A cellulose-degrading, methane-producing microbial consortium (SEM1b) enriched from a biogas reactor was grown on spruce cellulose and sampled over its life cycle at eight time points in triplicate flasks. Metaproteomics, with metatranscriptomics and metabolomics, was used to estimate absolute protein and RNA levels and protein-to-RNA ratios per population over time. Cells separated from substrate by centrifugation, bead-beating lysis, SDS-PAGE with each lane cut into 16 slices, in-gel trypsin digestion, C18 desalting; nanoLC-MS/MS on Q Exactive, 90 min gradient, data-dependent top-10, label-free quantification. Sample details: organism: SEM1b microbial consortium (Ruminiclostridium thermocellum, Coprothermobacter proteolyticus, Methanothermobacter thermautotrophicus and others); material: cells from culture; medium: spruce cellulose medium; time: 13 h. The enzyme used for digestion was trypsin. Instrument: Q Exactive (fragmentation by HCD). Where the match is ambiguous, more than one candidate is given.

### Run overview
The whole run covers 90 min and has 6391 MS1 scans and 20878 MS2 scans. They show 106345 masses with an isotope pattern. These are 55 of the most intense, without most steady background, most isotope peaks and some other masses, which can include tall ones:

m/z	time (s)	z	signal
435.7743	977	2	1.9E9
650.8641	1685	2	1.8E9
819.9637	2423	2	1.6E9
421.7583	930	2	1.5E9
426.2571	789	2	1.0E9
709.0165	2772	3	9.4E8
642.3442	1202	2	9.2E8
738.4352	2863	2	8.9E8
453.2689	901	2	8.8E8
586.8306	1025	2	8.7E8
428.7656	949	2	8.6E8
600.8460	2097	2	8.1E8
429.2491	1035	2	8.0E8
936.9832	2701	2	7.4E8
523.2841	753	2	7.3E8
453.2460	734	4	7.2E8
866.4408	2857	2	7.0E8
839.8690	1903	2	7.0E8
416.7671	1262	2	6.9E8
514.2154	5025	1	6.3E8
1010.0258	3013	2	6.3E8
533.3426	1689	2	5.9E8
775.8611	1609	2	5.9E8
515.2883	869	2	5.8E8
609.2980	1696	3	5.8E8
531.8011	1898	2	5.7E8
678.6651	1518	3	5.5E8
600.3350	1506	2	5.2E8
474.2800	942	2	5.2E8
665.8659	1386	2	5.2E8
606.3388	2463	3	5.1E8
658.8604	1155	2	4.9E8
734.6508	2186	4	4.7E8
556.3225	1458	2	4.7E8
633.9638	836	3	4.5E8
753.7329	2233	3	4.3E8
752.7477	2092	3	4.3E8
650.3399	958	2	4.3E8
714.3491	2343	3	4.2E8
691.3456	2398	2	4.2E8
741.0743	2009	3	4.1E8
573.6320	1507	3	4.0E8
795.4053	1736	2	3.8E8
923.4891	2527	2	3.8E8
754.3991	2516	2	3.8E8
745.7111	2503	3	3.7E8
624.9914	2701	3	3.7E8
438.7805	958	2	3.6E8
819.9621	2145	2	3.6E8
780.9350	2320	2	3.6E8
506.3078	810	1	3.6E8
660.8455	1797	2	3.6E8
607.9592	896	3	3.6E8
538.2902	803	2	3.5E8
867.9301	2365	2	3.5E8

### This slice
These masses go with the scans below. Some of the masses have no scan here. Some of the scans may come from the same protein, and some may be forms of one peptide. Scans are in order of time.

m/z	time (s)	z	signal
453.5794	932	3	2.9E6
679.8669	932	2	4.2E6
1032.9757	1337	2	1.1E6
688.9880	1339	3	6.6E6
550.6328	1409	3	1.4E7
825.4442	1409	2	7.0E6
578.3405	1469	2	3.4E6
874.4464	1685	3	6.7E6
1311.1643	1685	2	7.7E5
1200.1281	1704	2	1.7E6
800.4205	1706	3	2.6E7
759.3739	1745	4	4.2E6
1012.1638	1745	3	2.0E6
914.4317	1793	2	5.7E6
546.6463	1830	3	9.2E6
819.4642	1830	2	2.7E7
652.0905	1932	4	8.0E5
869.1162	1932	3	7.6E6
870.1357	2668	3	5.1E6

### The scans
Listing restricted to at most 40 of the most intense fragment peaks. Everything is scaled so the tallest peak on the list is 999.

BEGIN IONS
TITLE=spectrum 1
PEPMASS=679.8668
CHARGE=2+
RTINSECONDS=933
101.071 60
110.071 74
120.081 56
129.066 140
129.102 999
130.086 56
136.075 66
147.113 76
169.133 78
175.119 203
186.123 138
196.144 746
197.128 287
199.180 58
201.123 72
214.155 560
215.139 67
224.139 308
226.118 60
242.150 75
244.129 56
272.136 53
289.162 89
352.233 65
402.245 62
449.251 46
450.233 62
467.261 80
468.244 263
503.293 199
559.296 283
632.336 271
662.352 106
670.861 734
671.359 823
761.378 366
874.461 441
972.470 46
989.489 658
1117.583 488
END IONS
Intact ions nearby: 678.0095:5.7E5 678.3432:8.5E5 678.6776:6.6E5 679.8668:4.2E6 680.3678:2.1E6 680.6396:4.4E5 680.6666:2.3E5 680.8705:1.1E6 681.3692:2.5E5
Matches:
* QIKDLEETLNR - very strong
Explained peaks: 175.119: y1 | 289.162: y2 | 402.245: y3 | 503.293: y4 | 632.336: y5 | 761.378: y6 | 874.461: y7 | 989.489: y8 | 1117.583: y9 | 559.296: y9(2+) | 242.150: b2 | 272.136: y2-NH3 | 972.470: y8-NH3 | 224.139: b2-H2O | 352.233: b3-H2O | 467.261: b4-H2O | 468.244: b4-NH3 | 101.071: a1 | 214.155: a2 | 670.861: parent-H2O(2+) | 671.359: parent-NH3(2+) | 197.128: internal TL-H2O | 215.139: internal TL | 244.129: internal KD

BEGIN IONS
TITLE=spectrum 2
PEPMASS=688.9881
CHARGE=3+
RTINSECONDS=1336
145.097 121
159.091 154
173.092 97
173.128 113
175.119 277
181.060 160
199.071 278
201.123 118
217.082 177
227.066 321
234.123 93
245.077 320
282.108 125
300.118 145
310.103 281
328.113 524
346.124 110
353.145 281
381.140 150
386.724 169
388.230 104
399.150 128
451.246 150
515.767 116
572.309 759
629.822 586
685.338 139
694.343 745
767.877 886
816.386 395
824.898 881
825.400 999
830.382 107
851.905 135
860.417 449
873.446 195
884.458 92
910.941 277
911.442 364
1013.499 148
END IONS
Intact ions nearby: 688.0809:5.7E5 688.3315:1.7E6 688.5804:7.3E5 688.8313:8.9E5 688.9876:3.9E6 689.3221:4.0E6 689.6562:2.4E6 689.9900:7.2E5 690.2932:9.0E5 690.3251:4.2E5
Matches:
* EDTANFEDIEEVRENVR - very strong
Explained peaks: 175.119: y1 | 388.230: y3 | 386.724: y6(2+) | 451.246: y7(2+) | 515.767: y8(2+) | 572.309: y9(2+) | 629.822: y10(2+) | 694.343: y11(2+) | 767.877: y12(2+) | 824.898: y13(2+) | 860.417: y14(2+) | 910.941: y15(2+) | 245.077: b2 | 346.124: b3 | 884.458: y7-NH3 | 1013.499: y8-NH3 | 685.338: y11-H2O(2+) | 816.386: y13-NH3(2+) | 851.905: y14-NH3(2+) | 227.066: b2-H2O | 328.113: b3-H2O | 399.150: b4-H2O | 217.082: a2 | 145.097: internal TA-CO | 173.092: internal TA | 825.400: y13(2+) 13C | 911.442: y15(2+) 13C

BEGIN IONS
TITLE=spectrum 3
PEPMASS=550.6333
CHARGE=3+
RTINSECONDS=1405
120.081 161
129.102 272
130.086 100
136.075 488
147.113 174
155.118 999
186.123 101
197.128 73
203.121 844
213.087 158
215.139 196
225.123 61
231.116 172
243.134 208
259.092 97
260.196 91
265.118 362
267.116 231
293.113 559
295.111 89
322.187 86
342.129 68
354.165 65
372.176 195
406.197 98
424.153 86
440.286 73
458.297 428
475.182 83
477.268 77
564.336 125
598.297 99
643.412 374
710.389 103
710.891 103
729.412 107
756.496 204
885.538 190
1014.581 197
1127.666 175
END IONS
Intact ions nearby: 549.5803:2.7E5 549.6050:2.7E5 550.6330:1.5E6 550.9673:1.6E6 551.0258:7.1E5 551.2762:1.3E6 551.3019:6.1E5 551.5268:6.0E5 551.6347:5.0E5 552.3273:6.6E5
Matches:
* VMYELEEIGKPTLK - very strong
Explained peaks: 147.113: y1 | 260.196: y2 | 458.297: y4 | 643.412: y6 | 756.496: y7 | 885.538: y8 | 1014.581: y9 | 1127.666: y10 | 564.336: y10(2+) | 710.389: y12(2+) | 231.116: b2 | 129.102: y1-H2O | 130.086: y1-NH3 | 440.286: y4-H2O | 203.121: a2 | 186.123: internal GK | 197.128: internal TL-H2O | 215.139: internal TL | 225.123: internal EL-H2O | 243.134: internal EL | 259.092: internal EE | 265.118: internal YE-CO | 267.116: internal MY-CO | 293.113: internal YE | 295.111: internal MY | 354.165: internal ELE-H2O | 372.176: internal ELE | 406.197: internal YEL | 424.153: internal MYE | 136.075: Y immonium | 710.891: y12(2+) 13C

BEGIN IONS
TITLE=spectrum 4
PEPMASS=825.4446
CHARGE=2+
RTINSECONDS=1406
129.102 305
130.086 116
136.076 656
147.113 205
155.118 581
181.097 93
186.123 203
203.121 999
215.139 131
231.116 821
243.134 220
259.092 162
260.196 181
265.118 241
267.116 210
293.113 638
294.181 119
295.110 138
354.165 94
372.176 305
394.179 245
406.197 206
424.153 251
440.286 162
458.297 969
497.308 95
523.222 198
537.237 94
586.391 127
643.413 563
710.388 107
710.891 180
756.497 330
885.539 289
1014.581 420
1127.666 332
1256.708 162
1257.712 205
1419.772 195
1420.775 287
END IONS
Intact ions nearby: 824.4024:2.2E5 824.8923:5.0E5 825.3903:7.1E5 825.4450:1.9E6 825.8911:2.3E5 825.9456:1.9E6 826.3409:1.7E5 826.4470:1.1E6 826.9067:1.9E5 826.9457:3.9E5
The same neutral mass as scan 3, in a different charge state and at about the same time. The peaks in common include scan 3's y2, y4, y6, y7, y8, y9, y10 and y12(2+).
Matches:
* VMYELEEIGKPTLK - very strong
Explained peaks: 147.113: y1 | 260.196: y2 | 458.297: y4 | 586.391: y5 | 643.413: y6 | 756.497: y7 | 885.539: y8 | 1014.581: y9 | 1127.666: y10 | 1256.708: y11 | 1419.772: y12 | 710.388: y12(2+) | 231.116: b2 | 394.179: b3 | 523.222: b4 | 129.102: y1-H2O | 130.086: y1-NH3 | 440.286: y4-H2O | 203.121: a2 | 186.123: internal GK | 215.139: internal TL | 243.134: internal EL | 259.092: internal EE | 265.118: internal YE-CO | 267.116: internal MY-CO | 293.113: internal YE | 295.110: internal MY | 354.165: internal ELE-H2O | 372.176: internal ELE | 406.197: internal YEL | 424.153: internal MYE | 537.237: internal MYEL | 136.076: Y immonium | 710.891: y12(2+) 13C | 1257.712: y11 13C | 1420.775: y12 13C

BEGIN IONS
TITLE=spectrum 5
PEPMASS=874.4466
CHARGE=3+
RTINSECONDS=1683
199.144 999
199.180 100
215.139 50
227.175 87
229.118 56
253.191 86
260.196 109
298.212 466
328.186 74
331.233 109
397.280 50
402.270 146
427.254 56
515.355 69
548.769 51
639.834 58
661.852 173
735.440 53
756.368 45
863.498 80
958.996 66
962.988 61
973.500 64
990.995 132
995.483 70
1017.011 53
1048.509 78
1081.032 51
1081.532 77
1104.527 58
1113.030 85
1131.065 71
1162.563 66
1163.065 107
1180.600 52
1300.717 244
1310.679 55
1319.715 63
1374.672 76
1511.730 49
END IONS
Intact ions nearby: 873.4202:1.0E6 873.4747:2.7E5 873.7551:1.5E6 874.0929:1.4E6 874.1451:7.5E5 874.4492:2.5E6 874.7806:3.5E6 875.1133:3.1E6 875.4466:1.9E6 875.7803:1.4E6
Matches:
* VVVVEDGPTLTHGGM(+15.99)SYGAGYIAAIK - very strong
Explained peaks: 260.196: y2 | 331.233: y3 | 402.270: y4 | 515.355: y5 | 735.440: y7 | 863.498: y9 | 1374.672: y14 | 1511.730: y15 | 756.368: y15(2+) | 990.995: y20(2+) | 1048.509: y21(2+) | 1113.030: y22(2+) | 1162.563: y23(2+) | 199.144: b2 | 298.212: b3 | 397.280: b4 | 1310.679: y14-CH4SO | 958.996: y20-CH4SO(2+) | 1081.032: y22-CH4SO(2+) | 215.139: internal TL | 229.118: internal VE | 328.186: internal VVE | 427.254: internal VVVE | 1081.532: y22-CH4SO(2+) 13C | 1163.065: y23(2+) 13C

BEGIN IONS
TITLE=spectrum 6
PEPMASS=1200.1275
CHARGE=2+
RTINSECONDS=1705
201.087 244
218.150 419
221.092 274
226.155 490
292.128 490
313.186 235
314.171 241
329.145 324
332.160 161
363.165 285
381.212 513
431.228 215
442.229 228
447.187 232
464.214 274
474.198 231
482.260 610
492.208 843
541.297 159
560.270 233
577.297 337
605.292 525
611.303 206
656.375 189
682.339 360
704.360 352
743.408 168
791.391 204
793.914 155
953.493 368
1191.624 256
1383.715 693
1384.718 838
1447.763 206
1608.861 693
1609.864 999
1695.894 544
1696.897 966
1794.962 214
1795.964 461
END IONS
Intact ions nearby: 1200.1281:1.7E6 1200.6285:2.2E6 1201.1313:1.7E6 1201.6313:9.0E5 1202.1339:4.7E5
Matches:
* YGAAEIVSPKPYAVGTIAETYAK - very strong
Explained peaks: 218.150: y2 | 381.212: y3 | 482.260: y4 | 611.303: y5 | 682.339: y6 | 953.493: y9 | 1383.715: y13 | 1608.861: y15 | 1695.894: y16 | 1794.962: y17 | 221.092: b2 | 292.128: b3 | 363.165: b4 | 492.208: b5 | 605.292: b6 | 704.360: b7 | 791.391: b8 | 474.198: b5-H2O | 793.914: b16-H2O(2+) | 464.214: a5 | 577.297: a6 | 1191.624: parent-NH3(2+) | 201.087: internal AE | 226.155: internal PK | 313.186: internal SPK | 314.171: internal AEI | 329.145: internal GAAE | 332.160: internal PYA | 431.228: internal PYAV | 656.375: internal PKPYAV | 1384.718: y13 13C | 1609.864: y15 13C | 1696.897: y16 13C

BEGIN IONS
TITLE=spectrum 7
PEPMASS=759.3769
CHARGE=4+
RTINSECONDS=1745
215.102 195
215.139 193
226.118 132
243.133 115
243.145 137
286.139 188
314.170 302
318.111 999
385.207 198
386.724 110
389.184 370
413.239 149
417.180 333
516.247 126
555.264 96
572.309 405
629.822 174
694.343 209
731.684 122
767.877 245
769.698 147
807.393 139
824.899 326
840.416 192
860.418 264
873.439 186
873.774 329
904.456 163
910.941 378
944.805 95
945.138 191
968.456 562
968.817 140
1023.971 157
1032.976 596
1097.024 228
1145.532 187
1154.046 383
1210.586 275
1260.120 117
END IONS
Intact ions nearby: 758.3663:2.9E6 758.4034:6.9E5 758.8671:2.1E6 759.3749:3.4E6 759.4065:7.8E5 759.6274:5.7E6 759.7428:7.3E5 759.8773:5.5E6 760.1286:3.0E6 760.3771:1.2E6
Relative to scan 2, this peptide measures about 969.54 Da heavier. The peaks in common include scan 2's y6(2+), y9(2+), y10(2+), y11(2+), y12(2+), y13(2+), y14(2+) and y15(2+).
Matches:
* MADVVVINKEDTANFEDIEEVRENVR - very strong
Explained peaks: 386.724: y6(2+) | 572.309: y9(2+) | 629.822: y10(2+) | 694.343: y11(2+) | 767.877: y12(2+) | 824.899: y13(2+) | 860.418: y14(2+) | 910.941: y15(2+) | 968.456: y16(2+) | 1032.976: y17(2+) | 1097.024: y18(2+) | 731.684: y18(3+) | 1154.046: y19(2+) | 769.698: y19(3+) | 1210.586: y20(2+) | 807.393: y20(3+) | 1260.120: y21(2+) | 840.416: y21(3+) | 873.439: y22(3+) | 944.805: y24(3+) | 318.111: b3 | 417.180: b4 | 516.247: b5 | 1023.971: y17-H2O(2+) | 1145.532: y19-NH3(2+) | 389.184: a4 | 215.102: internal DV | 215.139: internal IE-CO | 243.133: internal IE | 243.145: internal NK | 286.139: internal ADV | 314.170: internal DVV | 385.207: internal ADVV | 413.239: internal DVVV | 873.774: y22(3+) 13C | 945.138: y24(3+) 13C

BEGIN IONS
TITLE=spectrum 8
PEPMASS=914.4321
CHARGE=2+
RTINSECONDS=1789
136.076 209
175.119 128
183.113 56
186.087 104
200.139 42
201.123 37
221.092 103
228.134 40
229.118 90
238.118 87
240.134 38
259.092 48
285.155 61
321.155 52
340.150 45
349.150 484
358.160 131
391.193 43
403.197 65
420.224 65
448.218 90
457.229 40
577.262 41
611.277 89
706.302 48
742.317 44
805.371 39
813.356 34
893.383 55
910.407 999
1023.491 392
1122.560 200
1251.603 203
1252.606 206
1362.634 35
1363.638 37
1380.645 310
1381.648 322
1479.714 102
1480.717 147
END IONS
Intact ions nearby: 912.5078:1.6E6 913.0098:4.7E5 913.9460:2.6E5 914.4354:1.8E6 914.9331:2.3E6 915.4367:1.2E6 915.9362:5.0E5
Matches:
* YGQVEEVLPAMGYSER - very strong
Explained peaks: 175.119: y1 | 391.193: y3 | 611.277: y5 | 742.317: y6 | 813.356: y7 | 910.407: y8 | 1023.491: y9 | 1122.560: y10 | 1251.603: y11 | 1380.645: y12 | 1479.714: y13 | 221.092: b2 | 349.150: b3 | 448.218: b4 | 577.262: b5 | 706.302: b6 | 805.371: b7 | 893.383: y8-NH3 | 1362.634: y12-H2O | 321.155: a3 | 420.224: a4 | 186.087: internal GQ | 200.139: internal QV-CO | 201.123: internal VE-CO | 228.134: internal QV | 229.118: internal VE | 259.092: internal EE | 285.155: internal GQV | 340.150: internal VEE-H2O | 358.160: internal VEE | 457.229: internal VEEV | 136.076: Y immonium | 1252.606: y11 13C | 1363.638: y12-H2O 13C | 1381.648: y12 13C | 1480.717: y13 13C

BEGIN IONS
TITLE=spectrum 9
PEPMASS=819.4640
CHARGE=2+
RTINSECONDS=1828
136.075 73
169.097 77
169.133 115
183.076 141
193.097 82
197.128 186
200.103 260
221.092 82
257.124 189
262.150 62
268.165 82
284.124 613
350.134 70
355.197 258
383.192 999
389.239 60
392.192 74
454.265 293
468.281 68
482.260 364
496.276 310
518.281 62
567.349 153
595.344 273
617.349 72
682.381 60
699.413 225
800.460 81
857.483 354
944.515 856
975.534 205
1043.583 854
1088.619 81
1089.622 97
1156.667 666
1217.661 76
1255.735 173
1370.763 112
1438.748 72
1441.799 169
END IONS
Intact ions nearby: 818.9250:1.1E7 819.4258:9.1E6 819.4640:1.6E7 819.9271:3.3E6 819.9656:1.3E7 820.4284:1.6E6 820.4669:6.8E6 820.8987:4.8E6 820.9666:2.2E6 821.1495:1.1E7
Matches:
* VPADVIVSGTPINISR - very strong
Explained peaks: 262.150: y2 | 699.413: y6 | 800.460: y7 | 857.483: y8 | 944.515: y9 | 1043.583: y10 | 1156.667: y11 | 1255.735: y12 | 1370.763: y13 | 1441.799: y14 | 197.128: b2 | 268.165: b3 | 383.192: b4 | 482.260: b5 | 595.344: b6 | 682.381: y6-NH3 | 169.133: a2 | 355.197: a4 | 454.265: a5 | 567.349: a6 | 169.097: internal PA | 284.124: internal PAD | 496.276: internal PADVI

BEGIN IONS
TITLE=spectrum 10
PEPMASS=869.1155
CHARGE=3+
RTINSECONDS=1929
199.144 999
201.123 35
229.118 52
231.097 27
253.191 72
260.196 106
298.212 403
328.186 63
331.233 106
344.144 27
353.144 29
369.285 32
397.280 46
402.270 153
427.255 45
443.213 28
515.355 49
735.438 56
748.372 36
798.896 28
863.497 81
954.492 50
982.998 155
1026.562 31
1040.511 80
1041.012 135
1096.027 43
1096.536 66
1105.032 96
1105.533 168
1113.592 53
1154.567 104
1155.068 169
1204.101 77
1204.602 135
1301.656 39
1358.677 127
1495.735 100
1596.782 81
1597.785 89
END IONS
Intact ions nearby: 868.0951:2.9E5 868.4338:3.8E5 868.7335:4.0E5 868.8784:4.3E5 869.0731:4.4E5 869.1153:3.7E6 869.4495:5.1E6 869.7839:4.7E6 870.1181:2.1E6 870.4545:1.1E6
Compared with scan 5, the neutral mass is about 15.99 Da lighter. Recurring here: that scan's b3, b4, y2, y3, y4, y5, y7 and y9. Shifted by that mass, divided by the ion's charge: that scan's y14 to 1358.677, y15 to 1495.735, y15(2+) to 748.372, y20(2+) to 982.998, y21(2+) to 1040.511.
Matches:
* VVVVEDGPTLTHGGMSYGAGYIAAIK - very strong
Explained peaks: 260.196: y2 | 331.233: y3 | 402.270: y4 | 515.355: y5 | 735.438: y7 | 863.497: y9 | 1026.562: y10 | 1113.592: y11 | 1301.656: y13 | 1358.677: y14 | 1495.735: y15 | 748.372: y15(2+) | 1596.782: y16 | 798.896: y16(2+) | 954.492: y19(2+) | 982.998: y20(2+) | 1040.511: y21(2+) | 1105.032: y22(2+) | 1154.567: y23(2+) | 1204.101: y24(2+) | 199.144: b2 | 298.212: b3 | 397.280: b4 | 1096.027: y22-H2O(2+) | 369.285: a4 | 201.123: internal VE-CO | 229.118: internal VE | 328.186: internal VVE | 344.144: internal VED | 427.255: internal VVVE | 443.213: internal VVED | 1041.012: y21(2+) 13C | 1096.536: y22-H2O(2+) 13C | 1105.533: y22(2+) 13C | 1155.068: y23(2+) 13C | 1204.602: y24(2+) 13C | 1597.785: y16 13C

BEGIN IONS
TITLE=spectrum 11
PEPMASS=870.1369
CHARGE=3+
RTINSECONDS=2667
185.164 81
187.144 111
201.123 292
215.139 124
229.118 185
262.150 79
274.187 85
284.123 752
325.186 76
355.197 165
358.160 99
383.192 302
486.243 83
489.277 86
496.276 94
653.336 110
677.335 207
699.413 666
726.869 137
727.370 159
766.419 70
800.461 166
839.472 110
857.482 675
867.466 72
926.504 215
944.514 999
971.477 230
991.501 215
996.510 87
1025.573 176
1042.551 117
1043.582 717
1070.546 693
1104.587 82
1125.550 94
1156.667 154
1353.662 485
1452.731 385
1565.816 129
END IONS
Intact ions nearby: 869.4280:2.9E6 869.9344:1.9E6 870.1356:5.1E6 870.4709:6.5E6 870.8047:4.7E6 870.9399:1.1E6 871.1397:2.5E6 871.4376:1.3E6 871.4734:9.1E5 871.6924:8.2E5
Against scan 9, the neutral mass is about 970.48 Da heavier. The peaks in common include that scan's y2, y6, y7, y8, y9, y10 and y11. Shifted by that mass: scan 9's b4 to 1353.662 (b12 here), b5 to 1452.731 (b13 here), b6 to 1565.816 (b14 here).
Matches:
* DLEETLNRVPADVIVSGTPINISR - very strong
Explained peaks: 262.150: y2 | 489.277: y4 | 699.413: y6 | 800.461: y7 | 857.482: y8 | 944.514: y9 | 1043.582: y10 | 1156.667: y11 | 229.118: b2 | 358.160: b3 | 971.477: b8 | 486.243: b8(2+) | 1070.546: b9 | 1353.662: b12 | 677.335: b12(2+) | 1452.731: b13 | 726.869: b13(2+) | 1565.816: b14 | 839.472: y8-H2O | 926.504: y9-H2O | 1025.573: y10-H2O | 201.123: a2 | 1042.551: a9 | 187.144: internal TL-CO | 215.139: internal TL | 284.123: internal PAD | 325.186: internal PIN | 383.192: internal VPAD | 496.276: internal PADVI | 727.370: b13(2+) 13C

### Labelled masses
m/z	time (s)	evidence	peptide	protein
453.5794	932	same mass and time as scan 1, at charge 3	QIKDLEETLNR	CobW/HypB/UreG nucleotide-binding domain-containing protein (B5Y9F3)
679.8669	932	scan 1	QIKDLEETLNR	CobW/HypB/UreG nucleotide-binding domain-containing protein (B5Y9F3)
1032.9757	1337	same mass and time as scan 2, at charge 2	EDTANFEDIEEVRENVR	CobW/HypB/UreG nucleotide-binding domain-containing protein (B5Y9F3)
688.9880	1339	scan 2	EDTANFEDIEEVRENVR	CobW/HypB/UreG nucleotide-binding domain-containing protein (B5Y9F3)
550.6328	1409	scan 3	VMYELEEIGKPTLK	CobW/HypB/UreG nucleotide-binding domain-containing protein (B5Y9F3)
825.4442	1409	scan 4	VMYELEEIGKPTLK	CobW/HypB/UreG nucleotide-binding domain-containing protein (B5Y9F3)
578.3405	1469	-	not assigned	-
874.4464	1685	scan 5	VVVVEDGPTLTHGGM(+15.99)SYGAGYIAAIK	CobW/HypB/UreG nucleotide-binding domain-containing protein (B5Y9F3)
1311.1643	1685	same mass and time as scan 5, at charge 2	VVVVEDGPTLTHGGM(+15.99)SYGAGYIAAIK	CobW/HypB/UreG nucleotide-binding domain-containing protein (B5Y9F3)
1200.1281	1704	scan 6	YGAAEIVSPKPYAVGTIAETYAK	CobW/HypB/UreG nucleotide-binding domain-containing protein (B5Y9F3)
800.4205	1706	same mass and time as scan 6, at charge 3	YGAAEIVSPKPYAVGTIAETYAK	CobW/HypB/UreG nucleotide-binding domain-containing protein (B5Y9F3)
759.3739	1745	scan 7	MADVVVINKEDTANFEDIEEVRENVR	CobW/HypB/UreG nucleotide-binding domain-containing protein (B5Y9F3)
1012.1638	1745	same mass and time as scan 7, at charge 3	MADVVVINKEDTANFEDIEEVRENVR	CobW/HypB/UreG nucleotide-binding domain-containing protein (B5Y9F3)
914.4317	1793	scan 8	YGQVEEVLPAMGYSER	CobW/HypB/UreG nucleotide-binding domain-containing protein (B5Y9F3)
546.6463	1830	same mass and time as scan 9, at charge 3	VPADVIVSGTPINISR	CobW/HypB/UreG nucleotide-binding domain-containing protein (B5Y9F3)
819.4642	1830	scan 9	VPADVIVSGTPINISR	CobW/HypB/UreG nucleotide-binding domain-containing protein (B5Y9F3)
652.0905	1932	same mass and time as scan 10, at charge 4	VVVVEDGPTLTHGGMSYGAGYIAAIK	CobW/HypB/UreG nucleotide-binding domain-containing protein (B5Y9F3)
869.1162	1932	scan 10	VVVVEDGPTLTHGGMSYGAGYIAAIK	CobW/HypB/UreG nucleotide-binding domain-containing protein (B5Y9F3)
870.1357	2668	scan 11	DLEETLNRVPADVIVSGTPINISR	CobW/HypB/UreG nucleotide-binding domain-containing protein (B5Y9F3)

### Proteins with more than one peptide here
- Scans 1, 2, 3, 4, 5, 6, 7, 8, 9, 10 and 11: 9 peptides of CobW/HypB/UreG nucleotide-binding domain-containing protein (COPRO5265_1089, B5Y9F3, Coprothermobacter proteolyticus). These scans cover residues 261-286, 314-405 and 416-429 of its 438 residues.